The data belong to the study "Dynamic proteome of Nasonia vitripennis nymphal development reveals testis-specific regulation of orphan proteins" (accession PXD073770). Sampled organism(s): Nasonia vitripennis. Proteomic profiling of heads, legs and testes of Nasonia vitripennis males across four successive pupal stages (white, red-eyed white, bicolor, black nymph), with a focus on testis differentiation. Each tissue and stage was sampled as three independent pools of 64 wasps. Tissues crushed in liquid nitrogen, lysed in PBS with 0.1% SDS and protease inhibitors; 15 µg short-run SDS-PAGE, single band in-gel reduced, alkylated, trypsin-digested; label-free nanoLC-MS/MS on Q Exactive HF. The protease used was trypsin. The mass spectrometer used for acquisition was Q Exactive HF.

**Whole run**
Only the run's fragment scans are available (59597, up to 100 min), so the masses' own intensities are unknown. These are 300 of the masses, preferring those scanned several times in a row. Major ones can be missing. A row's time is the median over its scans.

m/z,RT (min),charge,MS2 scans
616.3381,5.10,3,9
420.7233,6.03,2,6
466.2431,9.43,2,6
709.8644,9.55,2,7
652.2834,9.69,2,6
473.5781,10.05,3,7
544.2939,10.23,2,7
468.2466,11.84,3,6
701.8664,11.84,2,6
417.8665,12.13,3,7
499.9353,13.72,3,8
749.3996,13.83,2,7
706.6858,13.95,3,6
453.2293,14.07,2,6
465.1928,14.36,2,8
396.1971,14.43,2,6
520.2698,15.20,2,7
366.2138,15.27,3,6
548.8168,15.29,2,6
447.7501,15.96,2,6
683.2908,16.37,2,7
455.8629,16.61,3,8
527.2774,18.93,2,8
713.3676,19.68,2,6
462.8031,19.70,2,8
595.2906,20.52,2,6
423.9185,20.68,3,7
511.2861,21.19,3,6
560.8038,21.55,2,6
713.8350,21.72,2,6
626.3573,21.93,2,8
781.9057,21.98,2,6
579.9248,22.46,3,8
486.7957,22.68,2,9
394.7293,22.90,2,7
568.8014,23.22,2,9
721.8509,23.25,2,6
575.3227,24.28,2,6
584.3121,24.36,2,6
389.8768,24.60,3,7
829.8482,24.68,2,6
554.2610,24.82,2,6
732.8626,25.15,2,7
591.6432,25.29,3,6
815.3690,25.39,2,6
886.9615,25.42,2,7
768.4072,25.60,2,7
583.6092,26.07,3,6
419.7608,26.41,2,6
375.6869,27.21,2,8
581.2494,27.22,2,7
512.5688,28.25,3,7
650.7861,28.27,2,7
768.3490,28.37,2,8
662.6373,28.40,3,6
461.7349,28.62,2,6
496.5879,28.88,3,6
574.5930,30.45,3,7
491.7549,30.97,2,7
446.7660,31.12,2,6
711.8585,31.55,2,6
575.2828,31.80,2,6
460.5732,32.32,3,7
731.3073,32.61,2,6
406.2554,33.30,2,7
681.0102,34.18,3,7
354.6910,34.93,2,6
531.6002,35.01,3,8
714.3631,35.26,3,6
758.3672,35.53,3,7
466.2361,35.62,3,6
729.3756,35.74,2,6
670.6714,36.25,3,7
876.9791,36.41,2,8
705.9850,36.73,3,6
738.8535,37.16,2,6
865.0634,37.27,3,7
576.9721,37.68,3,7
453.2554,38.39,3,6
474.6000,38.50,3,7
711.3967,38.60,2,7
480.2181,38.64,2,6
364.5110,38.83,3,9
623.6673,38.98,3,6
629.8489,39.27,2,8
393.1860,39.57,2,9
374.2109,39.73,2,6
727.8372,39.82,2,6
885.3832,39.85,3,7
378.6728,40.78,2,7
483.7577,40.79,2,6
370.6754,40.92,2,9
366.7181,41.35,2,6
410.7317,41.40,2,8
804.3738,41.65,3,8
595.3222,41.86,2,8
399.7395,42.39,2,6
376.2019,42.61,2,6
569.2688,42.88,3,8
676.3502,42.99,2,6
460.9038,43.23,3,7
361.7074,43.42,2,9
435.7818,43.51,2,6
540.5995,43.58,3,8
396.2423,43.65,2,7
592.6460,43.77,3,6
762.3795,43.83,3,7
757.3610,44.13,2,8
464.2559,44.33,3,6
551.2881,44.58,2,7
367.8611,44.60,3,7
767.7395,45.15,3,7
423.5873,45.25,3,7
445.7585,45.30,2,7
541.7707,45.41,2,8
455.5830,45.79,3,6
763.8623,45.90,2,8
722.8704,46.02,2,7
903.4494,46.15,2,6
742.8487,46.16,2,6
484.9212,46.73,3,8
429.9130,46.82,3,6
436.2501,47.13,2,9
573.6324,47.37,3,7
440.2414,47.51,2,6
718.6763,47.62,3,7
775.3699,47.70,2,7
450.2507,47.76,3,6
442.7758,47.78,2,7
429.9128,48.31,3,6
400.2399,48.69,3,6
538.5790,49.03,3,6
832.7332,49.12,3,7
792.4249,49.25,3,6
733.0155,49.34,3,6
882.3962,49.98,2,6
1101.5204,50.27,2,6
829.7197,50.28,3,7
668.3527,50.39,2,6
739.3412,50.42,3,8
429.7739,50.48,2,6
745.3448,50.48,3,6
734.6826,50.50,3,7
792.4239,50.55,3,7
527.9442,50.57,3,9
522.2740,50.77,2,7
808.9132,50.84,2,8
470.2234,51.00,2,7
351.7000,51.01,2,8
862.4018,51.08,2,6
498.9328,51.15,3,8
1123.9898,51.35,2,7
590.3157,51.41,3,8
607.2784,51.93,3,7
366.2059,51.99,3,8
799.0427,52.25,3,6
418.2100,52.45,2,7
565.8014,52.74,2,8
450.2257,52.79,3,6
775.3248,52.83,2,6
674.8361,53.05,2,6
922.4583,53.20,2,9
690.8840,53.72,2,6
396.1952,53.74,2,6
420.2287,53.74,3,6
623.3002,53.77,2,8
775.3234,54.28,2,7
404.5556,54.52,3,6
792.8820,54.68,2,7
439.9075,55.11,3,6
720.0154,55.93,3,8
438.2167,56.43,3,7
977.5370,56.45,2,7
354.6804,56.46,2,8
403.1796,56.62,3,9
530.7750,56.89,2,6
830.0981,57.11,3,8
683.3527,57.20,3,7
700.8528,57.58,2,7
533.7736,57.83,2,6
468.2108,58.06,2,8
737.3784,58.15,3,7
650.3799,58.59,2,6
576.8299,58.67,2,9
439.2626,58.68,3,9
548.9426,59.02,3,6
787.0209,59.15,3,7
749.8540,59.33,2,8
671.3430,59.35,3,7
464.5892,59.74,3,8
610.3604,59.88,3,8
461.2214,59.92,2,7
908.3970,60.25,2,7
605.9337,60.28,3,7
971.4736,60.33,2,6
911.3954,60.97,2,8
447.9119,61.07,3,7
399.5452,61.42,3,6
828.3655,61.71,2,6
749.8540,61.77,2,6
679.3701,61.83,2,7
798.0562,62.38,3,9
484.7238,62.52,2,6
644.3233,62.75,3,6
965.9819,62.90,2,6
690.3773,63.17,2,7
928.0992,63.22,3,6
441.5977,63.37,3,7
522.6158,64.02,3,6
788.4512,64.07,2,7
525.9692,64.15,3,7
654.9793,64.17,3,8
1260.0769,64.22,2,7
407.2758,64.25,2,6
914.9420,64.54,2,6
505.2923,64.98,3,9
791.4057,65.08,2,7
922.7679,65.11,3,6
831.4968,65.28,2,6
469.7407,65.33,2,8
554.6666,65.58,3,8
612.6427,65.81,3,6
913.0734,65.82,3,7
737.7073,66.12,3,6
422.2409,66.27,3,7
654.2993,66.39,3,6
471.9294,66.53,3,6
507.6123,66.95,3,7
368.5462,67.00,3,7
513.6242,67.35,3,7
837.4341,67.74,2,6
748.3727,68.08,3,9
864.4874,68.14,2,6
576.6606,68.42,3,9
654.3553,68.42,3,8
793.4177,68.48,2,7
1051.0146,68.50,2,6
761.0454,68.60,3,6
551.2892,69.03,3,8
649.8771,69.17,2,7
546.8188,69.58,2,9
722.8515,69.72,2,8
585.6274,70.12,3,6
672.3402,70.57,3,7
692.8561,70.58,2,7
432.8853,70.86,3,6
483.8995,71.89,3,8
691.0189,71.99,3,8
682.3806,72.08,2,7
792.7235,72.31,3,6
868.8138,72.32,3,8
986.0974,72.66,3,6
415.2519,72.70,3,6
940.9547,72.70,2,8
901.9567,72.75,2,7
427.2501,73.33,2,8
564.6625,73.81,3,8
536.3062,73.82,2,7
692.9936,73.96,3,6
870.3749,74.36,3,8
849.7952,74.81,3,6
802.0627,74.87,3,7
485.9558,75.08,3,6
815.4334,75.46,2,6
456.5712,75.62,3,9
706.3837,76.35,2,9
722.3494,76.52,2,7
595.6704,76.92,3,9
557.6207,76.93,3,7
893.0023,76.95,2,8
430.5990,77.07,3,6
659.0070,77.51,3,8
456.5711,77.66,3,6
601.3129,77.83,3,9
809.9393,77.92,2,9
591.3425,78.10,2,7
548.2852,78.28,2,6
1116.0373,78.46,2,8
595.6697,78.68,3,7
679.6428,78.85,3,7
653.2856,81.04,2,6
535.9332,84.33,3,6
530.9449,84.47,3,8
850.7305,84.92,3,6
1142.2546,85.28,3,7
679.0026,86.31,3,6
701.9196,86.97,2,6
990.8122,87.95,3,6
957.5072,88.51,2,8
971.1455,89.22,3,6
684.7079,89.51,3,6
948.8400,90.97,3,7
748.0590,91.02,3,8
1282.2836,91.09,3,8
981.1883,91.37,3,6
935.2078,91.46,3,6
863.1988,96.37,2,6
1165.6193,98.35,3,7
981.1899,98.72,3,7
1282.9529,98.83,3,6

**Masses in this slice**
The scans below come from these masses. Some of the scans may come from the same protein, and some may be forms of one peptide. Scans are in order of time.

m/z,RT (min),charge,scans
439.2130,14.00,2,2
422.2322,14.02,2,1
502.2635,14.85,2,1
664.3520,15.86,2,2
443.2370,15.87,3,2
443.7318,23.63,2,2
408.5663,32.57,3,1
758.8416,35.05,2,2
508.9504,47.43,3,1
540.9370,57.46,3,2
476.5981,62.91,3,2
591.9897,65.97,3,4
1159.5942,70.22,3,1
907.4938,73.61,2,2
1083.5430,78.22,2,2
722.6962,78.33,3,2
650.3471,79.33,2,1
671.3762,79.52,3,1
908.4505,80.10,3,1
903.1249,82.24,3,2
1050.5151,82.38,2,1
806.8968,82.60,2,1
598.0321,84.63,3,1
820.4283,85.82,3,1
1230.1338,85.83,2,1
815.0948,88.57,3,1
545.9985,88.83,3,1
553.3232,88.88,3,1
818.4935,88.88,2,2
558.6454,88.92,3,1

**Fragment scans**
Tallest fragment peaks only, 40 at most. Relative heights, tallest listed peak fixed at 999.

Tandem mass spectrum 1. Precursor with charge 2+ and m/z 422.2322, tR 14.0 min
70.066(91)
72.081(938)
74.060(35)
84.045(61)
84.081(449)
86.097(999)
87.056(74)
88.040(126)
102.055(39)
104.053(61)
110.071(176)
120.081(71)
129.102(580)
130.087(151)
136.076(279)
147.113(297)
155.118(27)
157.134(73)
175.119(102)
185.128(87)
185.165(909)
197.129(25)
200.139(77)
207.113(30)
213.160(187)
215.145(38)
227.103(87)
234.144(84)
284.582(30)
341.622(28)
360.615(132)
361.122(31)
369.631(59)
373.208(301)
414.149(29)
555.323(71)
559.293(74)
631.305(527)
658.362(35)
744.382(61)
Assignment: VLGSNPEK - strong
Protein: CHK kinase-like domain-containing protein (100119601, A0A7M7G5C2)
Assigned peaks: 70.066 [imm. P] | 72.081 [imm. V] | 84.045 [imm. E-H2O] | 84.081 [imm. K-NH3] | 86.097 [imm. L/I] | 87.056 [imm. N] | 102.055 [imm. E] | 129.102 [y1-H2O] | 130.087 [y1-NH3] | 147.113 [y1] | 185.165 [a2] | 213.160 [b2] | 227.103 [int PE] | 373.208 [y3] | 631.305 [y6] | 744.382 [y7]

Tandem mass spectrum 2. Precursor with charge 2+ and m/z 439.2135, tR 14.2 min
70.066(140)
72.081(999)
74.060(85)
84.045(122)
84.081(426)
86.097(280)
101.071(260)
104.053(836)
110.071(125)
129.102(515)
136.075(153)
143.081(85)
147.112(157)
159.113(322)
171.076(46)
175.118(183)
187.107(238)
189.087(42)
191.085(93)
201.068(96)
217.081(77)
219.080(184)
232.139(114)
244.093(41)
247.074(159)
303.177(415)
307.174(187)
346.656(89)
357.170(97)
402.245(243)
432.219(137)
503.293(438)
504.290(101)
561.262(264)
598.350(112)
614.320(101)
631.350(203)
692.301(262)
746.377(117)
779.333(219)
Assignment: MDQTVAGR - very strong
Protein: Tyrosinase copper-binding domain-containing protein (100116823, A0A7M6UVN2)
Assigned peaks: 72.081 [imm. V] | 74.060 [imm. T] | 84.045 [imm. Q-NH3] | 101.071 [imm. Q] | 104.053 [imm. M] | 175.118 [y1] | 219.080 [a2] | 232.139 [y2] | 244.093 [int DQ] | 247.074 [b2] | 303.177 [y3] | 307.174 [y6-H2O^2] | 402.245 [y4] | 503.293 [y5] | 614.320 [y6-NH3] | 631.350 [y6] | 746.377 [y7]

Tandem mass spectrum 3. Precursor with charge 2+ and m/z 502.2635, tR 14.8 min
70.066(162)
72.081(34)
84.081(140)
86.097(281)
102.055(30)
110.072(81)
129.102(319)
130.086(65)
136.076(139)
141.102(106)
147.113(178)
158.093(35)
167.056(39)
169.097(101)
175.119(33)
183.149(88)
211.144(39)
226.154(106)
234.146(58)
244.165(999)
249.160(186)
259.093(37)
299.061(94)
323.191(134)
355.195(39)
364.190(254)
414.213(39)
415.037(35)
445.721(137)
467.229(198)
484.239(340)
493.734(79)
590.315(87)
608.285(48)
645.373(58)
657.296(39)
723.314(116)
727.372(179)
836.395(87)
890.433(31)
Assignment: IYHNELSK - very strong
Protein: CHK kinase-like domain-containing protein (100119601, A0A7M7G5C2)
Assigned peaks: 84.081 [imm. K-NH3] | 86.097 [imm. L/I] | 102.055 [imm. E] | 110.072 [imm. H] | 129.102 [y1-H2O] | 130.086 [y1-NH3] | 136.076 [imm. Y] | 147.113 [y1] | 234.146 [y2] | 249.160 [a2] | 364.190 [y6^2] | 414.213 [b3] | 445.721 [y7^2] | 590.315 [y5] | 657.296 [b5] | 727.372 [y6] | 890.433 [y7]

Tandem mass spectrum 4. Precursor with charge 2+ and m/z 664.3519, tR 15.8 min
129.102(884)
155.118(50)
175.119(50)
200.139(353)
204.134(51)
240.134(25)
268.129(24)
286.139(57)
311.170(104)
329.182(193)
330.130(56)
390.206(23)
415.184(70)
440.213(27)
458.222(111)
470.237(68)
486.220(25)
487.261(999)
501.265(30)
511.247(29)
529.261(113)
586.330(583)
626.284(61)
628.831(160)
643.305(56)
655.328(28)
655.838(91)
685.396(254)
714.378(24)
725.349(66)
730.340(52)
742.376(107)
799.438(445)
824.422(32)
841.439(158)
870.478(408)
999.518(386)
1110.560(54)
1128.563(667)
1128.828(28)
Assignment: AKEEANVVPAGSR - very strong
Protein: Tyrosinase copper-binding domain-containing protein (100116823, A0A7M6UVN2)
Assigned peaks: 175.119 [y1] | 200.139 [b2] | 311.170 [b3-H2O] | 329.182 [b3] | 330.130 [int EEA] | 390.206 [y4] | 440.213 [b4-H2O] | 458.222 [b4] | 470.237 [y5-NH3] | 487.261 [y5] | 501.265 [a5] | 511.247 [b5-H2O] | 529.261 [b5] | 586.330 [y6] | 628.831 [y12^2] | 643.305 [b6] | 655.838 [p-NH3^2] | 685.396 [y7] | 714.378 [a7] | 725.349 [b7-NH3] | 742.376 [b7] | 799.438 [y8] | 841.439 [b8] | 870.478 [y9] | 999.518 [y10] | 1110.560 [y11-H2O] | 1128.563 [y11]

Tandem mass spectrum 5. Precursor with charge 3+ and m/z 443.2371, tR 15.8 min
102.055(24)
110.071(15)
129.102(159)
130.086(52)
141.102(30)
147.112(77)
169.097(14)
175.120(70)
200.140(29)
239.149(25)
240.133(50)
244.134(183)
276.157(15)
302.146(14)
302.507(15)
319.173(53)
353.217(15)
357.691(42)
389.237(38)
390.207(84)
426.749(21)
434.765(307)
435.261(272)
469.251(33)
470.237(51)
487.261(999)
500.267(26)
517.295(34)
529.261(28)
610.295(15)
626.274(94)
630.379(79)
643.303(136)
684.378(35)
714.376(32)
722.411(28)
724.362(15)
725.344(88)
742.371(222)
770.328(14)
Same neutral mass as scan 4, in a different charge state and at about the same time. The peaks in common include scan 4's b2, b5, b6, b7, y1, y4 and y5.
Assignment: AKEEANVVPAGSR - very strong
Protein: Tyrosinase copper-binding domain-containing protein (100116823, A0A7M6UVN2)
Assigned peaks: 102.055 [imm. E] | 141.102 [int PA-CO] | 169.097 [int PA] | 175.120 [y1] | 200.140 [b2] | 244.134 [y5^2] | 302.146 [y3-NH3] | 319.173 [y3] | 390.207 [y4] | 469.251 [y5-H2O] | 470.237 [y5-NH3] | 487.261 [y5] | 500.267 [y10^2] | 529.261 [b5] | 626.274 [b6-NH3] | 643.303 [b6] | 714.376 [a7] | 724.362 [b7-H2O] | 725.344 [b7-NH3] | 742.371 [b7]

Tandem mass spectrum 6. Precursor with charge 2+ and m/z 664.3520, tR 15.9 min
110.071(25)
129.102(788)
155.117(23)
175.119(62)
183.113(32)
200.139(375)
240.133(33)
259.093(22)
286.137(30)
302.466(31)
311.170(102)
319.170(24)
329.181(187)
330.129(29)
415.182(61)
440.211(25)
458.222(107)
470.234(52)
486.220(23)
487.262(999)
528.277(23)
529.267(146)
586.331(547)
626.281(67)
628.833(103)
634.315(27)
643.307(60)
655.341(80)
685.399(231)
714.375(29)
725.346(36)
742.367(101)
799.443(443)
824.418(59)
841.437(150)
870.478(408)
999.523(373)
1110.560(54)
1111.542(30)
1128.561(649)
Same neutral mass as scan 5, at another charge and at about the same time. The peaks in common include scan 5's b2, b5, b6, b7, y1, y3 and y5.
Assignment: AKEEANVVPAGSR - very strong
Protein: Tyrosinase copper-binding domain-containing protein (100116823, A0A7M6UVN2)
Assigned peaks: 175.119 [y1] | 183.113 [b2-NH3] | 200.139 [b2] | 259.093 [int EE] | 311.170 [b3-H2O] | 319.170 [y3] | 329.181 [b3] | 330.129 [int EEA] | 440.211 [b4-H2O] | 458.222 [b4] | 470.234 [y5-NH3] | 487.262 [y5] | 529.267 [b5] | 586.331 [y6] | 626.281 [b6-NH3] | 628.833 [y12^2] | 643.307 [b6] | 655.341 [p-H2O^2] | 685.399 [y7] | 714.375 [a7] | 725.346 [b7-NH3] | 742.367 [b7] | 799.443 [y8] | 824.418 [b8-NH3] | 841.437 [b8] | 870.478 [y9] | 999.523 [y10] | 1110.560 [y11-H2O] | 1111.542 [y11-NH3] | 1128.561 [y11]

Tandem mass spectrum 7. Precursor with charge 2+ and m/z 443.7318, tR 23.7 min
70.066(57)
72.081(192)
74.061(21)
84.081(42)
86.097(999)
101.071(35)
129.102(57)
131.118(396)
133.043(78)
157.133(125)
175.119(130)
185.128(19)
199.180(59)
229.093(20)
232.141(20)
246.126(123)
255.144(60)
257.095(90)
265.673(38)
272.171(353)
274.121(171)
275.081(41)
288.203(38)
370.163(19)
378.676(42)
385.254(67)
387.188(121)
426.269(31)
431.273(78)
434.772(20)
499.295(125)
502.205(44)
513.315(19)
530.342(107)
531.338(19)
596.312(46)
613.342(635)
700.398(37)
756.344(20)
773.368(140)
Assignment: LC(+57.02)NNLPR - very strong
Protein: Tyrosinase copper-binding domain-containing protein (100116823, A0A7M6UVN2)
Assigned peaks: 70.066 [imm. P] | 86.097 [imm. L/I] | 133.043 [imm. C(cam)] | 175.119 [y1] | 229.093 [int NN] | 246.126 [a2] | 255.144 [y2-NH3] | 272.171 [y2] | 274.121 [b2] | 275.081 [int C(+57.02)N] | 378.676 [y6-NH3^2] | 385.254 [y3] | 387.188 [y6^2] | 499.295 [y4] | 502.205 [b4] | 596.312 [y5-NH3] | 613.342 [y5] | 756.344 [y6-NH3] | 773.368 [y6]

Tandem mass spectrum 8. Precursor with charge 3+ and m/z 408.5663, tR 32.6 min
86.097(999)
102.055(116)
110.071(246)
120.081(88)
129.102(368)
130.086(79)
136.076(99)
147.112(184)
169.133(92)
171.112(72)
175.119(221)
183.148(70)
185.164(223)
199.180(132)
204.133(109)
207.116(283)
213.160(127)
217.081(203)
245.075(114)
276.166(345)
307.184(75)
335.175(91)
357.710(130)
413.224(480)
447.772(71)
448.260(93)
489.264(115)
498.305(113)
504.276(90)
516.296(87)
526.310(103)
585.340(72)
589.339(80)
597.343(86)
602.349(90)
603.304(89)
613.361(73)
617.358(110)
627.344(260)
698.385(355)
Assignment: DRILEAIHTR - very strong
Protein: Tyrosinase copper-binding domain-containing protein (100116823, A0A7M6UVN2)
Assigned peaks: 86.097 [imm. L/I] | 102.055 [imm. E] | 110.071 [imm. H] | 175.119 [y1] | 207.116 [y3^2] | 276.166 [y2] | 413.224 [y3] | 498.305 [b4] | 526.310 [y4] | 597.343 [y5] | 627.344 [b5] | 698.385 [b6]

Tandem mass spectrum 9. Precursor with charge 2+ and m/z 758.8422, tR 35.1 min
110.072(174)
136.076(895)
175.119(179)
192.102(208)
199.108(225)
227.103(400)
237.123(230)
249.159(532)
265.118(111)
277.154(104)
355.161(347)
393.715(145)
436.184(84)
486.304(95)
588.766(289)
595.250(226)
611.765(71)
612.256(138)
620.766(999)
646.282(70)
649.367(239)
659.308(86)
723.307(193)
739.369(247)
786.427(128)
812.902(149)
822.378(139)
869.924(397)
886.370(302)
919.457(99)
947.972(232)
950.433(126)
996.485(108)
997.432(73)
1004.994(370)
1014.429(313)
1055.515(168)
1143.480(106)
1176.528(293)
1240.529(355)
Assignment: YLPEQYQSM(+15.99)ADR - very strong
Protein: Tyrosinase copper-binding domain-containing protein (100116823, A0A7M6UVN2)
Assigned peaks: 136.076 [imm. Y] | 175.119 [y1] | 199.108 [int PE-CO] | 227.103 [int PE] | 249.159 [a2] | 277.154 [b2] | 355.161 [int PEQ] | 588.766 [y10-CH4SO^2] | 595.250 [y5] | 611.765 [y10-H2O^2] | 612.256 [y10-NH3^2] | 620.766 [y10^2] | 646.282 [int PEQYQ] | 659.308 [y6-CH4SO] | 723.307 [y6] | 822.378 [y7-CH4SO] | 886.370 [y7] | 1014.429 [y8] | 1143.480 [y9] | 1176.528 [y10-CH4SO] | 1240.529 [y10]
Likely interfering peptide: YTNGVNFPGRDEHHYITPR/3 at m/z 758.37, with 265.118 [b2] | 436.184 [b4] | 486.304 [y4] | 649.367 [y5] | 786.427 [y6] | 950.433 [b9]

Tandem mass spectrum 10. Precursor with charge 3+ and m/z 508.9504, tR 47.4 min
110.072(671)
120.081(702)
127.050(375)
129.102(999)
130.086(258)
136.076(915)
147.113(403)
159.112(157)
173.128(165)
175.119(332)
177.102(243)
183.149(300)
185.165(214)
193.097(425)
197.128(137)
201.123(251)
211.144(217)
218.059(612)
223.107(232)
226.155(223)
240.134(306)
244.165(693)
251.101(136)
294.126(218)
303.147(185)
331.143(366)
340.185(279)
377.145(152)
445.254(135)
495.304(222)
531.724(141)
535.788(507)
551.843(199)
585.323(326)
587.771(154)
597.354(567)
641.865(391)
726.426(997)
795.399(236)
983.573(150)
Assignment: C(+57.02)GIPLEKPALGVNR via the M+1 peak - strong
Protein: Uncharacterized protein (100115937, A0A7M7GG25)
Assigned peaks: 175.119 [y1] | 218.059 [b2] | 303.147 [a3] | 331.143 [b3] | 340.185 [int PLE] | 445.254 [y4] | 597.354 [y11^2] | 726.426 [y7] | 983.573 [y9]

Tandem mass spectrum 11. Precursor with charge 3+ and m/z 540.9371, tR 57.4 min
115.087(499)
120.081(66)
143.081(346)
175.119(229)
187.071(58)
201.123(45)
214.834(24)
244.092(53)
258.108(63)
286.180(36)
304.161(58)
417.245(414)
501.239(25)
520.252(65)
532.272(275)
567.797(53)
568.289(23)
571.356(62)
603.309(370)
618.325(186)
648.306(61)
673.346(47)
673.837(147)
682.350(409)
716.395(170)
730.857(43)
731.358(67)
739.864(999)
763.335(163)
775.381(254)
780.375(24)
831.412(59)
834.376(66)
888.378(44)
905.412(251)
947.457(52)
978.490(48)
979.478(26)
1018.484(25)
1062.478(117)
Assignment: AADQTRFDIADLER - very strong
Protein: Tyrosinase copper-binding domain-containing protein (100116823, A0A7M6UVN2)
Assigned peaks: 115.087 [a2] | 120.081 [imm. F] | 143.081 [b2] | 175.119 [y1] | 187.071 [int AD] | 244.092 [int DQ] | 258.108 [b3] | 304.161 [y2] | 417.245 [y3] | 501.239 [b9-NH3^2] | 520.252 [int TRFD] | 532.272 [y4] | 567.797 [y9^2] | 603.309 [y5] | 618.325 [y10^2] | 673.346 [y11-H2O^2] | 673.837 [y11-NH3^2] | 682.350 [y11^2] | 716.395 [y6] | 730.857 [y12-H2O^2] | 731.358 [y12-NH3^2] | 739.864 [y12^2] | 775.381 [y13^2] | 831.412 [y7] | 888.378 [b8-NH3] | 905.412 [b8] | 978.490 [y8] | 1018.484 [b9]

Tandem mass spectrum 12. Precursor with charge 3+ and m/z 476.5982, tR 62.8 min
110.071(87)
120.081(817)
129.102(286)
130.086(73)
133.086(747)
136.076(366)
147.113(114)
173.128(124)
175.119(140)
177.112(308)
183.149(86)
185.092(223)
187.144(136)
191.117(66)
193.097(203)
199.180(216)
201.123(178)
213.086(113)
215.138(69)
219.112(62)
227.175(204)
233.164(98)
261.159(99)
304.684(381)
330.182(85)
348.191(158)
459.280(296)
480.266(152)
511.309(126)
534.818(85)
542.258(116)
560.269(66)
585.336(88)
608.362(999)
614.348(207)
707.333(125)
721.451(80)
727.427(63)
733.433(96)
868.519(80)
Assignment: DPFSLFIPAHRK - very strong
Protein: Tyrosinase copper-binding domain-containing protein (100116823, A0A7M6UVN2)
Assigned peaks: 110.071 [imm. H] | 120.081 [imm. F] | 129.102 [y1-H2O] | 130.086 [y1-NH3] | 147.113 [y1] | 173.128 [int SL-CO] | 185.092 [a2] | 201.123 [int SL] | 213.086 [b2] | 233.164 [int LF-CO] | 261.159 [int LF] | 304.684 [y5^2] | 330.182 [int FSL-H2O] | 348.191 [int FSL] | 511.309 [y4] | 534.818 [y9^2] | 542.258 [b5-H2O] | 560.269 [b5] | 608.362 [y5] | 707.333 [b6] | 721.451 [y6] | 868.519 [y7]

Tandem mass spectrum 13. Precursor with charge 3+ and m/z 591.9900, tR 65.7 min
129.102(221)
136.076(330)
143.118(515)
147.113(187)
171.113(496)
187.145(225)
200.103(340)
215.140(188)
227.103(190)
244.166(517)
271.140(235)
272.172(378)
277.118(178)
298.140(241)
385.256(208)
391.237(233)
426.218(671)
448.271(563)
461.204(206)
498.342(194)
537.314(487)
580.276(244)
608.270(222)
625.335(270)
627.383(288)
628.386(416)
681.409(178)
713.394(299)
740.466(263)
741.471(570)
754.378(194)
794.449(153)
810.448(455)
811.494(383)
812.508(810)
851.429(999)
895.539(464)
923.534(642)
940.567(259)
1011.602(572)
Assignment: LTNLRDPIPEAYFPK - very strong
Protein: Tyrosinase copper-binding domain-containing protein (100116823, A0A7M6UVN2)
Assigned peaks: 129.102 [y1-H2O] | 136.076 [imm. Y] | 147.113 [y1] | 187.145 [a2] | 215.140 [b2] | 244.166 [y2] | 298.140 [int PEA] | 391.237 [y3] | 426.218 [y7^2] | 461.204 [int PEAY] | 608.270 [int PEAYF] | 625.335 [y5] | 713.394 [b6] | 754.378 [y6] | 810.448 [b7] | 851.429 [y7] | 895.539 [a8] | 923.534 [b8]
Likely interfering peptide: AVAQALEIIPR/2 at m/z 590.86, with 171.113 [b2] | 272.172 [y2] | 385.256 [y3] | 498.342 [y4] | 627.383 [y5] | 740.466 [y6]

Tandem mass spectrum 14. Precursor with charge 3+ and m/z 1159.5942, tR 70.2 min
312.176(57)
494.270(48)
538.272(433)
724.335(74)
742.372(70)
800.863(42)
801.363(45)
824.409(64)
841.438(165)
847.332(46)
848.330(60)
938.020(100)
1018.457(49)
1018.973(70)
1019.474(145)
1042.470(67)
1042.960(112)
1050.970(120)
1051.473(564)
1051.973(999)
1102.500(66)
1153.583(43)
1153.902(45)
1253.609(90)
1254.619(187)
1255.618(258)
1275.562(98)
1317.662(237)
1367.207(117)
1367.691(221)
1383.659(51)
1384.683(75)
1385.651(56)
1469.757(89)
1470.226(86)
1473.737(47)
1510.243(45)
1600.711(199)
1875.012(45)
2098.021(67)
Assignment: AKEEANVVPAGSRLPIEIPLDYTATDADPEHR via the M+2 peak - strong
Protein: Tyrosinase copper-binding domain-containing protein (100116823, A0A7M6UVN2)
Assigned peaks: 312.176 [y2] | 538.272 [y4] | 724.335 [y6] | 742.372 [b7] | 800.863 [y14^2] | 801.363 [y14^2 M+1] | 824.409 [b8-NH3] | 841.438 [b8] | 938.020 [b18^2] | 1153.583 [b12] | 1275.562 [y11] | 1317.662 [y24^2] | 1367.207 [y25^2] | 1367.691 [b26-NH3^2] | 1473.737 [y27^2] | 1600.711 [y14] | 1875.012 [b18]

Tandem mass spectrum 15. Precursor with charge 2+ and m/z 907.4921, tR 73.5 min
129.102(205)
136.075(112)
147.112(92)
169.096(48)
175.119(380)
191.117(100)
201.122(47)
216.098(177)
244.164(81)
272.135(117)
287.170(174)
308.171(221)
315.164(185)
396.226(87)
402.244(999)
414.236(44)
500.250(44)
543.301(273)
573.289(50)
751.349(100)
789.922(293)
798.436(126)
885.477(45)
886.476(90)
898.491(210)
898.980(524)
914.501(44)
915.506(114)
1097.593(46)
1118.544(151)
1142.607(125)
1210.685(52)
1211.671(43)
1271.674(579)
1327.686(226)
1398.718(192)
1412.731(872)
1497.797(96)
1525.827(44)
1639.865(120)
Assignment: AFPARPVNMLLSDINR - strong
Protein: Tyrosinase copper-binding domain-containing protein (100116823, A0A7M6UVN2)
Assigned peaks: 169.096 [int PA] | 175.119 [y1] | 191.117 [a2] | 201.122 [int LS] | 272.135 [y2-NH3] | 402.244 [y3] | 500.250 [y4-NH3] | 543.301 [b5] | 789.922 [y14-NH3^2] | 798.436 [y14^2] | 898.491 [p-H2O^2] | 898.980 [p-NH3^2] | 1097.593 [b10] | 1210.685 [b11] | 1271.674 [y11] | 1412.731 [b13] | 1525.827 [b14] | 1639.865 [b15]
Likely interfering peptide: SAGVVAGQEVAAVVAEEPK/2 at m/z 905.98, with 147.112 [y1] | 216.098 [b3] | 244.164 [y2] | 315.164 [b4] | 414.236 [b5] | 573.289 [y5]

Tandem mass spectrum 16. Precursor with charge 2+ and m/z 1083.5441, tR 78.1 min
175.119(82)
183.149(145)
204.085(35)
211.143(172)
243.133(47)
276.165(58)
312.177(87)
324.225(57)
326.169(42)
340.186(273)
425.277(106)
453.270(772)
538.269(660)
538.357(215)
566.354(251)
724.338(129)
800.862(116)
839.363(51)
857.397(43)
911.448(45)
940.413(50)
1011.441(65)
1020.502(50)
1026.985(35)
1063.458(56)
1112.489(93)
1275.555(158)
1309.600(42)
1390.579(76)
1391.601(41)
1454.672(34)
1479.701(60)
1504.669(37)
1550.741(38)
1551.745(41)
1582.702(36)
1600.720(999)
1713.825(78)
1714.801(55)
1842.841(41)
Assignment: LPIEIPLDYTATDADPEHR - very strong
Protein: Tyrosinase copper-binding domain-containing protein (100116823, A0A7M6UVN2)
Assigned peaks: 175.119 [y1] | 183.149 [a2] | 211.143 [b2] | 243.133 [int IE] | 312.177 [y2] | 324.225 [b3] | 326.169 [int PLD] | 340.186 [int PIE] | 425.277 [a4] | 453.270 [b4] | 538.269 [y4] | 538.357 [a5] | 566.354 [b5] | 724.338 [y6] | 800.862 [y14^2] | 839.363 [y7] | 857.397 [y15^2] | 940.413 [y8] | 1011.441 [y9] | 1026.985 [y18^2] | 1112.489 [y10] | 1275.555 [y11] | 1390.579 [y12] | 1582.702 [y14-H2O] | 1600.720 [y14] | 1842.841 [y16]

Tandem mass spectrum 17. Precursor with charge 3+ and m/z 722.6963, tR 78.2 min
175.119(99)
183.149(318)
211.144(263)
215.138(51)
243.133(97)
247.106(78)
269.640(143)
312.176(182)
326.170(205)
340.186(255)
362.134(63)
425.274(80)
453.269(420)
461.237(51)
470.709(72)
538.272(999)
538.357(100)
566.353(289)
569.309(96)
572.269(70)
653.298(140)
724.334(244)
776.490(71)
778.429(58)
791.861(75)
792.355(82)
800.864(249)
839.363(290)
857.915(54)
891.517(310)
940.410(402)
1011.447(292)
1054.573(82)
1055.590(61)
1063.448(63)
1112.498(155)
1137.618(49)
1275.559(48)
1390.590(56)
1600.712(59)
The same neutral mass as scan 16, in a different charge state and at about the same time. Recurring here: scan 16's y7, y8, y9, y10, y11, y12, y14 and y14^2.
Assignment: LPIEIPLDYTATDADPEHR - very strong
Protein: Tyrosinase copper-binding domain-containing protein (100116823, A0A7M6UVN2)
Assigned peaks: 175.119 [y1] | 183.149 [a2] | 211.144 [b2] | 215.138 [int IE-CO] | 243.133 [int IE] | 269.640 [y4^2] | 312.176 [y2] | 326.170 [int PLD] | 340.186 [int PIE] | 425.274 [a4] | 453.269 [b4] | 470.709 [y8^2] | 538.272 [y4] | 538.357 [a5] | 566.353 [b5] | 653.298 [y5] | 724.334 [y6] | 776.490 [b7] | 791.861 [y14-H2O^2] | 792.355 [y14-NH3^2] | 800.864 [y14^2] | 839.363 [y7] | 891.517 [b8] | 940.410 [y8] | 1011.447 [y9] | 1054.573 [b9] | 1112.498 [y10] | 1137.618 [b10-H2O] | 1275.559 [y11] | 1390.590 [y12] | 1600.712 [y14]

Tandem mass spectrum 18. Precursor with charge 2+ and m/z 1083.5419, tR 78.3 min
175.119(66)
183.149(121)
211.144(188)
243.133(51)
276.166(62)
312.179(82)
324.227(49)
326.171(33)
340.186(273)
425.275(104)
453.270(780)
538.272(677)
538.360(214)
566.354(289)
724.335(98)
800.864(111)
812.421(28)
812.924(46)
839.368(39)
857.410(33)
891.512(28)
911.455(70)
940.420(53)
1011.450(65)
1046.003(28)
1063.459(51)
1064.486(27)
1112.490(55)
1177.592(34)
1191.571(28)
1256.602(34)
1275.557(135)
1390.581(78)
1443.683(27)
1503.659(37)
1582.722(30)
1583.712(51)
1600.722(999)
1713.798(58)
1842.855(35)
Same neutral mass as scan 17, at another charge and at about the same time. Shared peaks include scan 17's y7, y8, y9, y10, y11, y12, y14 and y14^2.
Assignment: LPIEIPLDYTATDADPEHR - very strong
Protein: Tyrosinase copper-binding domain-containing protein (100116823, A0A7M6UVN2)
Assigned peaks: 175.119 [y1] | 183.149 [a2] | 211.144 [b2] | 243.133 [int IE] | 312.179 [y2] | 324.227 [b3] | 326.171 [int PLD] | 340.186 [int PIE] | 425.275 [a4] | 453.270 [b4] | 538.272 [y4] | 538.360 [a5] | 566.354 [b5] | 724.335 [y6] | 800.864 [y14^2] | 839.368 [y7] | 857.410 [y15^2] | 891.512 [b8] | 940.420 [y8] | 1011.450 [y9] | 1112.490 [y10] | 1275.557 [y11] | 1390.581 [y12] | 1503.659 [y13] | 1582.722 [y14-H2O] | 1583.712 [y14-NH3] | 1600.722 [y14] | 1713.798 [y15] | 1842.855 [y16]

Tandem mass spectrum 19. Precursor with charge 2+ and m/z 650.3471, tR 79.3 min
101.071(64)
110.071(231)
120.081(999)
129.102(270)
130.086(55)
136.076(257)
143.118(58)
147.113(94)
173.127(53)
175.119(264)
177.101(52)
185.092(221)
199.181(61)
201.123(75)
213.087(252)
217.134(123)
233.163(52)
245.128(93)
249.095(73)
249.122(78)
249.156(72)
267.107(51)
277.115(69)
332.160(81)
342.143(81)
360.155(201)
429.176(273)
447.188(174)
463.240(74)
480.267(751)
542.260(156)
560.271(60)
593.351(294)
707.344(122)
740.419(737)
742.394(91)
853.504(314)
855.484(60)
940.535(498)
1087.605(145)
Compared with scan 12, the neutral mass is about 128.09 Da lighter. The peaks in common include that scan's b2, b5 and b6. Shifted by that mass: that scan's y5 to 480.267 (y4 here), y6 to 593.351 (y5 here), y7 to 740.419 (y6 here).
Assignment: DPFSLFIPAHR - very strong
Protein: Tyrosinase copper-binding domain-containing protein (100116823, A0A7M6UVN2)
Assigned peaks: 110.071 [imm. H] | 120.081 [imm. F] | 173.127 [int SL-CO] | 175.119 [y1] | 185.092 [a2] | 201.123 [int SL] | 213.087 [b2] | 217.134 [int PF-CO] | 245.128 [int PF] | 332.160 [a3] | 342.143 [b3-H2O] | 360.155 [b3] | 429.176 [b4-H2O] | 447.188 [b4] | 463.240 [y4-NH3] | 480.267 [y4] | 542.260 [b5-H2O] | 560.271 [b5] | 593.351 [y5] | 707.344 [b6] | 740.419 [y6] | 853.504 [y7] | 940.535 [y8] | 1087.605 [y9]

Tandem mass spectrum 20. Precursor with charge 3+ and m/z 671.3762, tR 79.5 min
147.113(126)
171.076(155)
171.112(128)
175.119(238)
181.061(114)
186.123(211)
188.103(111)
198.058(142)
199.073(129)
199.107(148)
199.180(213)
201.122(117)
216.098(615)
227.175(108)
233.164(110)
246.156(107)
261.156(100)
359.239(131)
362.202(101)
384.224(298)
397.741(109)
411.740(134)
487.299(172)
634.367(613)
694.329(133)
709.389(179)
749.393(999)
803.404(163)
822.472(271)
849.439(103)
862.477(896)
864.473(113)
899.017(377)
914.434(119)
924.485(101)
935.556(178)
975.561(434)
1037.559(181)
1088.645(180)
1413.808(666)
Assignment: TNPTGKPEVLLLDFQLAR - very strong
Protein: CHK kinase-like domain-containing protein (100119601, A0A7M7G5C2)
Assigned peaks: 171.112 [int PT-CO] | 175.119 [y1] | 186.123 [int GK] | 188.103 [a2] | 199.073 [b2-NH3] | 199.107 [int PT] | 199.180 [int LL-CO] | 216.098 [b2] | 227.175 [int LL] | 246.156 [y2] | 359.239 [y3] | 384.224 [int PTGK] | 487.299 [y4] | 634.367 [y5] | 749.393 [y6] | 862.477 [y7] | 899.017 [y16^2] | 924.485 [b9] | 975.561 [y8] | 1037.559 [b10] | 1088.645 [y9] | 1413.808 [y12]

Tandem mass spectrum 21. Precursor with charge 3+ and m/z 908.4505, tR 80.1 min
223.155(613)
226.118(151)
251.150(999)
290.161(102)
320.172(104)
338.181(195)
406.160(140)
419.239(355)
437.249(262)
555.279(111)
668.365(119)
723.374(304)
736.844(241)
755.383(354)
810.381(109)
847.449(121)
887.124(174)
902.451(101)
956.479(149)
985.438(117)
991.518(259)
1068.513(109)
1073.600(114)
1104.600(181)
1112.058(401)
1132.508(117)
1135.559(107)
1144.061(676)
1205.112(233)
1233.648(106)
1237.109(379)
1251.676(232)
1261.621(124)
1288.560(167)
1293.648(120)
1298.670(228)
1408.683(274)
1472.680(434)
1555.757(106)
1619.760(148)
Assignment: HLSVPQLSEIFPDKFM(+15.99)DSQVFSR - strong
Protein: Tyrosinase copper-binding domain-containing protein (100116823, A0A7M6UVN2)
Assigned peaks: 223.155 [a2] | 226.118 [int PQ] | 251.150 [b2] | 320.172 [b3-H2O] | 338.181 [b3] | 419.239 [b4-H2O] | 437.249 [b4] | 555.279 [int PQLSE] | 723.374 [y6] | 736.844 [y12^2] | 810.381 [y13^2] | 887.124 [p-CH4SO^3] | 902.451 [p-H2O^3] | 985.438 [y8] | 991.518 [b9] | 1068.513 [y9-CH4SO] | 1104.600 [b10] | 1112.058 [y19-CH4SO^2] | 1132.508 [y9] | 1144.061 [y19^2] | 1205.112 [y21-CH4SO^2] | 1237.109 [y21^2] | 1251.676 [b11] | 1293.648 [y22^2] | 1408.683 [y12-CH4SO] | 1472.680 [y12] | 1555.757 [y13-CH4SO] | 1619.760 [y13]

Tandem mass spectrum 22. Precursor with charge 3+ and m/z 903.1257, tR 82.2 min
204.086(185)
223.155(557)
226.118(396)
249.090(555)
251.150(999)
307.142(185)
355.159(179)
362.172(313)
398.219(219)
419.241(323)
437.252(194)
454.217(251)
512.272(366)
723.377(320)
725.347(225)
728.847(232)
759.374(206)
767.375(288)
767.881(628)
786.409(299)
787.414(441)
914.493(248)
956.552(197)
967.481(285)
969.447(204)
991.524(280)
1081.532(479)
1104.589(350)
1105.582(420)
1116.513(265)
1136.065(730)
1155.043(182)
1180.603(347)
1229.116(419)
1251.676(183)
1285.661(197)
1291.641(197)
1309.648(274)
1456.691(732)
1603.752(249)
Compared with scan 21, this peptide measures about 15.97 Da lighter. Recurring here: scan 21's b2, b4, b9, b10, b11 and y6. Shifted by that mass, divided by the ion's charge: that scan's y8 to 969.447, y9 to 1116.513, y12 to 1456.691, y12^2 to 728.847, y13 to 1603.752.
Assignment: HLSVPQLSEIFPDKFMDSQVFSR - strong
Protein: Tyrosinase copper-binding domain-containing protein (100116823, A0A7M6UVN2)
Assigned peaks: 223.155 [a2] | 226.118 [int PQ] | 251.150 [b2] | 419.241 [b4-H2O] | 437.252 [b4] | 723.377 [y6] | 728.847 [y12^2] | 787.414 [b14-H2O^2] | 969.447 [y8] | 991.524 [b9] | 1104.589 [b10] | 1116.513 [y9] | 1136.065 [y19^2] | 1229.116 [y21^2] | 1251.676 [b11] | 1285.661 [y22^2] | 1456.691 [y12] | 1603.752 [y13]

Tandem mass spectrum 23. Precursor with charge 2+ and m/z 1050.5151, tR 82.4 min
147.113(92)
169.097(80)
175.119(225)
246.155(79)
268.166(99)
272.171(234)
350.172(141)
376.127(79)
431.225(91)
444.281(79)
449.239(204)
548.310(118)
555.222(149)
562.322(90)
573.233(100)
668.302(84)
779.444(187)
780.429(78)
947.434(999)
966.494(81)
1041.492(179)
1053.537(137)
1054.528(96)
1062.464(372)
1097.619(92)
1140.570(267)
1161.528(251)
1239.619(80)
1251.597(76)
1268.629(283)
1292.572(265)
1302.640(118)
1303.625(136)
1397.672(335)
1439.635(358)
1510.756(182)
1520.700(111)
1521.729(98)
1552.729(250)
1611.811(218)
Assignment: QSC(+57.02)LTLEQSSYMLEAIAR - strong
Protein: CHK kinase-like domain-containing protein (100119601, A0A7M7G5C2)
Assigned peaks: 175.119 [y1] | 246.155 [y2] | 376.127 [b3] | 573.233 [b5-NH3] | 1053.537 [y9] | 1140.570 [y10] | 1251.597 [y11-NH3] | 1268.629 [y11] | 1397.672 [y12] | 1510.756 [y13] | 1611.811 [y14]
Likely interfering peptide: VVSYVIFMVDPQSC(+57.02)TAQR/2 at m/z 1050.52, with 449.239 [b4] | 548.310 [b5] | 947.434 [y8] | 1062.464 [y9] | 1161.528 [y10] | 1292.572 [y11] | 1439.635 [y12] | 1552.729 [y13]

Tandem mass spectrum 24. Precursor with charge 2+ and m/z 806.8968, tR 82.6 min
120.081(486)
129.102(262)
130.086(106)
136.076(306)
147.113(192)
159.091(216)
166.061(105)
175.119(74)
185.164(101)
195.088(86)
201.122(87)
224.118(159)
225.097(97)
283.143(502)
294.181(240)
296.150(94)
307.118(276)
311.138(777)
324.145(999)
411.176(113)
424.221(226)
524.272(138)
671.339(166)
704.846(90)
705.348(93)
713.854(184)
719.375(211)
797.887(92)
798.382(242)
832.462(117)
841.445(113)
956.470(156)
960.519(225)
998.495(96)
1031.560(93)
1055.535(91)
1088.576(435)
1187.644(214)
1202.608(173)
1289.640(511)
Assignment: WHSFVDAVFTEFK - very strong
Protein: Tyrosinase copper-binding domain-containing protein (100116823, A0A7M6UVN2)
Assigned peaks: 120.081 [imm. F] | 129.102 [y1-H2O] | 130.086 [y1-NH3] | 147.113 [y1] | 159.091 [imm. W] | 225.097 [int HS] | 294.181 [y2] | 296.150 [a2] | 324.145 [b2] | 411.176 [b3] | 524.272 [y4] | 671.339 [y5] | 704.846 [y12-H2O^2] | 705.348 [y12-H2O^2 M+1] | 713.854 [y12^2] | 797.887 [p-H2O^2] | 798.382 [p-NH3^2] | 841.445 [y7] | 956.470 [y8] | 1055.535 [y9] | 1202.608 [y10] | 1289.640 [y11]

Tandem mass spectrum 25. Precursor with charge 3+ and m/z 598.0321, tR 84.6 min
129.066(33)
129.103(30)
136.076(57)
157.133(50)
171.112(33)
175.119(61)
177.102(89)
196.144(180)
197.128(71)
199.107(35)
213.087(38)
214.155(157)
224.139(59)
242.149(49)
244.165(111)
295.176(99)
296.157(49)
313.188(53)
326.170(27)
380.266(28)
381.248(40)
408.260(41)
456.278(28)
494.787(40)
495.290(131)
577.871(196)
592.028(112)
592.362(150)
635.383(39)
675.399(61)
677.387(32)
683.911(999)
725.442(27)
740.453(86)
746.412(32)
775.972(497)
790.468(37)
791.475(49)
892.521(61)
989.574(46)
Assignment: QIAIPDLSLVLQLGRR - strong
Protein: Tyrosinase copper-binding domain-containing protein (100116823, A0A7M6UVN2)
Assigned peaks: 171.112 [int LG] | 175.119 [y1] | 213.087 [int PD] | 214.155 [a2] | 224.139 [b2-H2O] | 242.149 [b2] | 295.176 [b3-H2O] | 296.157 [b3-NH3] | 313.188 [b3] | 326.170 [int IPD] | 408.260 [b4-H2O] | 577.871 [y10^2] | 592.028 [p-H2O^3] | 592.362 [p-H2O^3 M+1] | 635.383 [y11^2] | 675.399 [y12-NH3^2] | 683.911 [y12^2] | 725.442 [y6-NH3] | 740.453 [y13^2] | 775.972 [y14^2]

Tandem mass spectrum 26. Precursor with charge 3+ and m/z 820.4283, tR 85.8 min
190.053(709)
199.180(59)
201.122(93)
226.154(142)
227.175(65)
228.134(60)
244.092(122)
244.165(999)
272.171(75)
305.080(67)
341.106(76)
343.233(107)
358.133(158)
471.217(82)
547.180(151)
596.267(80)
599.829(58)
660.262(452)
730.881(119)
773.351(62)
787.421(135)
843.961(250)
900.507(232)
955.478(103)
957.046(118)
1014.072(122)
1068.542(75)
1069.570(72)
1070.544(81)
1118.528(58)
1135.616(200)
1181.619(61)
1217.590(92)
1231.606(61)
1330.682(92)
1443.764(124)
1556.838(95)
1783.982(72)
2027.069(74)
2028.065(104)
Assignment: (+42.01)-M(+15.99)DQNLLLLFDRPNEPVYVPK - very strong
Protein: Tyrosinase copper-binding domain-containing protein (100116823, A0A7M6UVN2)
Assigned peaks: 190.053 [b1] | 199.180 [int LL-CO] | 226.154 [y2-H2O] | 227.175 [int LL] | 228.134 [int NL] | 244.092 [int DQ] | 244.165 [y2] | 305.080 [b2] | 343.233 [y3] | 358.133 [int DQN] | 471.217 [int DQNL] | 547.180 [b4] | 596.267 [b5-CH4SO] | 599.829 [y10^2] | 660.262 [b5] | 730.881 [y12^2] | 773.351 [b6] | 787.421 [y13^2] | 843.961 [y14^2] | 900.507 [y15^2] | 957.046 [y16^2] | 1014.072 [y17^2] | 1069.570 [y18-NH3^2] | 1135.616 [y19^2] | 1181.619 [y10-NH3]

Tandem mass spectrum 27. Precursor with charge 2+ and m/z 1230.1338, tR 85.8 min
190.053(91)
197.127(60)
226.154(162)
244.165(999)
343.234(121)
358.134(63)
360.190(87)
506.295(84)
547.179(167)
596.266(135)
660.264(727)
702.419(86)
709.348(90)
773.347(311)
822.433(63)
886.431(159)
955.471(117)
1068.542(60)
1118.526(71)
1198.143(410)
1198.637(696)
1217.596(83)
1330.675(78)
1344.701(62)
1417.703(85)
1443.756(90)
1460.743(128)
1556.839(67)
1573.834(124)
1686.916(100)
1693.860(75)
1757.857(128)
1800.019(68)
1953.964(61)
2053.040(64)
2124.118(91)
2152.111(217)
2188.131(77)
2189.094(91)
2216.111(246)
The same neutral mass as scan 26, in a different charge state and at about the same time. Recurring here: that scan's b1, b4, b5, b6, y2 and y3.
Assignment: (+42.01)-M(+15.99)DQNLLLLFDRPNEPVYVPK - very strong
Protein: Tyrosinase copper-binding domain-containing protein (100116823, A0A7M6UVN2)
Assigned peaks: 190.053 [b1] | 197.127 [int PV] | 226.154 [y2-H2O] | 244.165 [y2] | 343.234 [y3] | 358.134 [int DQN] | 360.190 [int PVY] | 506.295 [y4] | 547.179 [b4] | 596.266 [b5-CH4SO] | 660.264 [b5] | 702.419 [y6] | 709.348 [b6-CH4SO] | 773.347 [b6] | 822.433 [b7-CH4SO] | 886.431 [b7] | 1417.703 [b11] | 1460.743 [y12] | 1573.834 [y13] | 1686.916 [y14] | 1757.857 [b14] | 1800.019 [y15] | 1953.964 [b16] | 2053.040 [b17-CH4SO] | 2152.111 [b18-CH4SO] | 2216.111 [b18]

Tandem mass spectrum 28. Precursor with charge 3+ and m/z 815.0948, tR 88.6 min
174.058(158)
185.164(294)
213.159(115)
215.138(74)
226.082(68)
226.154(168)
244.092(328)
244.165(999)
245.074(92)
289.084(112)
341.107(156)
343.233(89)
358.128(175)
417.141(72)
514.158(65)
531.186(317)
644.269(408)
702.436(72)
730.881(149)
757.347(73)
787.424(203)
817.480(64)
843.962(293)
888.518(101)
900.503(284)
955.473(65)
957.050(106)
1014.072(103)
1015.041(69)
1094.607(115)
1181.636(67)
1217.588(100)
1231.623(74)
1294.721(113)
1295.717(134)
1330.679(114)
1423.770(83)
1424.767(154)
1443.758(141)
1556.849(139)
Compared with scan 27, this peptide measures about 15.99 Da lighter. The peaks in common include scan 27's y2 and y3. Moved by the same mass: scan 27's b1 to 174.058, b4 to 531.186, b5 to 644.269, b6 to 757.347.
Assignment: (+42.01)-MDQNLLLLFDRPNEPVYVPK - very strong
Protein: Tyrosinase copper-binding domain-containing protein (100116823, A0A7M6UVN2)
Assigned peaks: 174.058 [b1] | 226.154 [y2-H2O] | 244.092 [int DQ] | 244.165 [y2] | 289.084 [b2] | 343.233 [y3] | 417.141 [b3] | 514.158 [b4-NH3] | 531.186 [b4] | 644.269 [b5] | 730.881 [y12^2] | 757.347 [b6] | 787.424 [y13^2] | 843.962 [y14^2] | 900.503 [y15^2] | 957.050 [y16^2] | 1014.072 [y17^2] | 1181.636 [y10-NH3]

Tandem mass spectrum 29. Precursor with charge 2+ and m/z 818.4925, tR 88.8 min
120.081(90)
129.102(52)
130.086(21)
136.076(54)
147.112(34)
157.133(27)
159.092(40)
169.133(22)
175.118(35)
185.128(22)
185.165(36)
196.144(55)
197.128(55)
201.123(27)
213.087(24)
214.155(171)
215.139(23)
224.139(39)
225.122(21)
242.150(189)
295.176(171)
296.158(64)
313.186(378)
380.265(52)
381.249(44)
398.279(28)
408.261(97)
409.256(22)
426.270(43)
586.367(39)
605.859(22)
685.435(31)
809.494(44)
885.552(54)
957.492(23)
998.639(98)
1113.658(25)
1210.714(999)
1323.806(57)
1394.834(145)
Against scan 25, this peptide measures about 156.10 Da lighter. The peaks in common include scan 25's b2, b3 and y1. Shifted by that mass, divided by the ion's charge: that scan's y12^2 to 605.859 (y11^2 here).
Assignment: QIAIPDLSLVLQLGR - very strong
Protein: Tyrosinase copper-binding domain-containing protein (100116823, A0A7M6UVN2)
Assigned peaks: 157.133 [int IA-CO] | 175.118 [y1] | 185.128 [int IA] | 201.123 [int LS] | 213.087 [int PD] | 214.155 [a2] | 224.139 [b2-H2O] | 225.122 [b2-NH3] | 242.150 [b2] | 295.176 [b3-H2O] | 296.158 [b3-NH3] | 313.186 [b3] | 398.279 [a4] | 408.261 [b4-H2O] | 426.270 [b4] | 586.367 [y5] | 605.859 [y11^2] | 685.435 [y6] | 809.494 [p-H2O^2] | 885.552 [y8] | 998.639 [y9] | 1113.658 [y10] | 1210.714 [y11] | 1323.806 [y12] | 1394.834 [y13]

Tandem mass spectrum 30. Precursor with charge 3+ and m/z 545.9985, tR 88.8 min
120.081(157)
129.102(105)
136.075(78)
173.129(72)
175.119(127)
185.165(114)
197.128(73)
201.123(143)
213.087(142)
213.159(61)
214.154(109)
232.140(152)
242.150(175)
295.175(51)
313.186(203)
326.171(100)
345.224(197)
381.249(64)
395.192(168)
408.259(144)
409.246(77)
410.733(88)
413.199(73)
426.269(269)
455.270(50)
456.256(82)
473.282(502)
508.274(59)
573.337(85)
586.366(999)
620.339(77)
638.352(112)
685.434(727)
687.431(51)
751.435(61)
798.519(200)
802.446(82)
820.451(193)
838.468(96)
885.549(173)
Same neutral mass as scan 29, at another charge and at about the same time. Recurring here: that scan's b2, b3, b4, y1, y5, y6 and y8.
Assignment: QIAIPDLSLVLQLGR - very strong
Protein: Tyrosinase copper-binding domain-containing protein (100116823, A0A7M6UVN2)
Assigned peaks: 173.129 [int LS-CO] | 175.119 [y1] | 185.165 [int LV-CO] | 201.123 [int LS] | 213.087 [int PD] | 213.159 [int LV] | 214.154 [a2] | 232.140 [y2] | 242.150 [b2] | 295.175 [b3-H2O] | 313.186 [b3] | 326.171 [int IPD] | 345.224 [y3] | 408.259 [b4-H2O] | 409.246 [b4-NH3] | 413.199 [int PDLS] | 426.269 [b4] | 455.270 [y4-H2O] | 456.256 [y4-NH3] | 473.282 [y4] | 586.366 [y5] | 620.339 [b6-H2O] | 638.352 [b6] | 685.434 [y6] | 751.435 [b7] | 798.519 [y7] | 820.451 [b8-H2O] | 838.468 [b8] | 885.549 [y8]

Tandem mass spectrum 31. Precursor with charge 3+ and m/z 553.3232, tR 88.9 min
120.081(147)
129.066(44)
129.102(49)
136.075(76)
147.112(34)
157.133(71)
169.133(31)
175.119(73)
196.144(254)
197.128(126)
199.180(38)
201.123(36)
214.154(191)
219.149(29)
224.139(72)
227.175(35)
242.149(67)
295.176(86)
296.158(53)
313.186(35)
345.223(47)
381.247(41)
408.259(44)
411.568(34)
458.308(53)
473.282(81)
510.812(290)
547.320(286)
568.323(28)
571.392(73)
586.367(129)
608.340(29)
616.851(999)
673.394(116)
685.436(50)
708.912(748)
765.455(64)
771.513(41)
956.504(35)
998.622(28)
Relative to scan 30, the neutral mass is about 21.97 Da heavier. Shared peaks include that scan's b2, b3, y1, y3, y4, y5 and y6.
Assignment: QIAIPDLSLVLQLGR with a sodium ion in place of a proton (+21.982 Da); the site is not settled - strong
Protein: Tyrosinase copper-binding domain-containing protein (100116823, A0A7M6UVN2)
Assigned peaks: 175.119 [y1] | 201.123 [int LS] | 214.154 [a2] | 224.139 [b2-H2O] | 242.149 [b2] | 295.176 [b3-H2O] | 296.158 [b3-NH3] | 313.186 [b3] | 345.223 [y3] | 408.259 [b4-H2O] | 473.282 [y4] | 547.320 [p-H2O^3] | 568.323 [y10^2] | 586.367 [y5] | 608.340 [y11-NH3^2] | 616.851 [y11^2] | 673.394 [y12^2] | 685.436 [y6] | 708.912 [y13^2] | 765.455 [y14^2] | 956.504 [b9-NH3] | 998.622 [y9]

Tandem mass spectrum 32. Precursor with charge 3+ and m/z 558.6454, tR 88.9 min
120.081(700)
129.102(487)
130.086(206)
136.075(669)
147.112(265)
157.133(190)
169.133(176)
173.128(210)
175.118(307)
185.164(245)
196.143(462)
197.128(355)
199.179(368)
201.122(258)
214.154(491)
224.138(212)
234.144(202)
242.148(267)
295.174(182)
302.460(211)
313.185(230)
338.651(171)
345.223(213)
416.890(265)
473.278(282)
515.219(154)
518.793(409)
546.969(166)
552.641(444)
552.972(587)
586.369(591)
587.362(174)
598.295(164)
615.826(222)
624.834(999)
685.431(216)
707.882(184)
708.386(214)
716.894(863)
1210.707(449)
Compared with scan 30, the neutral mass is about 37.94 Da heavier. The peaks in common include that scan's b2, b3, y1, y3, y4, y5 and y6.
Assignment: QIAIPDLSLVLQLGR with a calcium ion in place of two protons (+37.947 Da); the site is not settled - strong
Protein: Tyrosinase copper-binding domain-containing protein (100116823, A0A7M6UVN2)
Assigned peaks: 173.128 [int LS-CO] | 175.118 [y1] | 201.122 [int LS] | 214.154 [a2] | 224.138 [b2-H2O] | 242.148 [b2] | 295.174 [b3-H2O] | 313.185 [b3] | 345.223 [y3] | 473.278 [y4] | 552.641 [p-H2O^3] | 552.972 [p-NH3^3] | 586.369 [y5] | 615.826 [y11-H2O^2] | 624.834 [y11^2] | 685.431 [y6] | 707.882 [y13-H2O^2] | 708.386 [y13-NH3^2] | 716.894 [y13^2]

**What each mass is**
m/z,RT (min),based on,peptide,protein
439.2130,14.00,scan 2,MDQTVAGR,Tyrosinase copper-binding domain-containing protein (A0A7M6UVN2)
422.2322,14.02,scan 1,VLGSNPEK,CHK kinase-like domain-containing protein (A0A7M7G5C2)
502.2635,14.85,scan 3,IYHNELSK,CHK kinase-like domain-containing protein (A0A7M7G5C2)
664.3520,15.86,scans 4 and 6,AKEEANVVPAGSR,Tyrosinase copper-binding domain-containing protein (A0A7M6UVN2)
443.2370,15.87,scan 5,AKEEANVVPAGSR,Tyrosinase copper-binding domain-containing protein (A0A7M6UVN2)
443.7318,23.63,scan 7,LC(+57.02)NNLPR,Tyrosinase copper-binding domain-containing protein (A0A7M6UVN2)
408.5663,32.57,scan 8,DRILEAIHTR,Tyrosinase copper-binding domain-containing protein (A0A7M6UVN2)
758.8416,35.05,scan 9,YLPEQYQSM(+15.99)ADR,Tyrosinase copper-binding domain-containing protein (A0A7M6UVN2)
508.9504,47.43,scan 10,C(+57.02)GIPLEKPALGVNR via the M+1 peak,Uncharacterized protein (A0A7M7GG25)
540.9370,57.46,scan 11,AADQTRFDIADLER,Tyrosinase copper-binding domain-containing protein (A0A7M6UVN2)
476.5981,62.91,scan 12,DPFSLFIPAHRK,Tyrosinase copper-binding domain-containing protein (A0A7M6UVN2)
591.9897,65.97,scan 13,LTNLRDPIPEAYFPK,Tyrosinase copper-binding domain-containing protein (A0A7M6UVN2)
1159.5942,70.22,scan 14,AKEEANVVPAGSRLPIEIPLDYTATDADPEHR via the M+2 peak,Tyrosinase copper-binding domain-containing protein (A0A7M6UVN2)
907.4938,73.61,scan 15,AFPARPVNMLLSDINR,Tyrosinase copper-binding domain-containing protein (A0A7M6UVN2)
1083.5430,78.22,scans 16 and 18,LPIEIPLDYTATDADPEHR,Tyrosinase copper-binding domain-containing protein (A0A7M6UVN2)
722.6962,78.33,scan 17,LPIEIPLDYTATDADPEHR,Tyrosinase copper-binding domain-containing protein (A0A7M6UVN2)
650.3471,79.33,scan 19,DPFSLFIPAHR,Tyrosinase copper-binding domain-containing protein (A0A7M6UVN2)
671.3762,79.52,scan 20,TNPTGKPEVLLLDFQLAR,CHK kinase-like domain-containing protein (A0A7M7G5C2)
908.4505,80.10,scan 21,HLSVPQLSEIFPDKFM(+15.99)DSQVFSR,Tyrosinase copper-binding domain-containing protein (A0A7M6UVN2)
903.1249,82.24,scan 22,HLSVPQLSEIFPDKFMDSQVFSR,Tyrosinase copper-binding domain-containing protein (A0A7M6UVN2)
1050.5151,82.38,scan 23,QSC(+57.02)LTLEQSSYMLEAIAR,CHK kinase-like domain-containing protein (A0A7M7G5C2)
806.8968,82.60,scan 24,WHSFVDAVFTEFK,Tyrosinase copper-binding domain-containing protein (A0A7M6UVN2)
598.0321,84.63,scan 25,QIAIPDLSLVLQLGRR,Tyrosinase copper-binding domain-containing protein (A0A7M6UVN2)
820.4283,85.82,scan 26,(+42.01)-M(+15.99)DQNLLLLFDRPNEPVYVPK,Tyrosinase copper-binding domain-containing protein (A0A7M6UVN2)
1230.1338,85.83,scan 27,(+42.01)-M(+15.99)DQNLLLLFDRPNEPVYVPK,Tyrosinase copper-binding domain-containing protein (A0A7M6UVN2)
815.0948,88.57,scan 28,(+42.01)-MDQNLLLLFDRPNEPVYVPK,Tyrosinase copper-binding domain-containing protein (A0A7M6UVN2)
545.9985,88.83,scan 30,QIAIPDLSLVLQLGR,Tyrosinase copper-binding domain-containing protein (A0A7M6UVN2)
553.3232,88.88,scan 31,"QIAIPDLSLVLQLGR and a sodium ion in place of a proton (+21.982 Da), position not fixed by the fragments",Tyrosinase copper-binding domain-containing protein (A0A7M6UVN2)
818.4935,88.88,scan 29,QIAIPDLSLVLQLGR,Tyrosinase copper-binding domain-containing protein (A0A7M6UVN2)
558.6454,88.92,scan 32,QIAIPDLSLVLQLGR with a calcium ion in place of two protons (+37.947 Da); the site is not settled,Tyrosinase copper-binding domain-containing protein (A0A7M6UVN2)

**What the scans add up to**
- Scans 1, 3, 20 and 23: 4 peptides of CHK kinase-like domain-containing protein (100119601, A0A7M7G5C2). These scans cover residues 155-172, 277-294, 325-332 and 336-343 of its 423 residues.
- Scans 2, 4, 5, 6, 7, 8, 9, 11, 12, 13, 14, 15, 16, 17, 18, 19, 21, 22, 24, 25, 26, 27, 28, 29, 30, 31 and 32: 17 peptides of Tyrosinase copper-binding domain-containing protein (100116823, A0A7M6UVN2). These scans cover residues 1-20, 33-44, 61-88, 138-192, 247-253, 257-309, 312-321 and 401-413 of its 691 residues.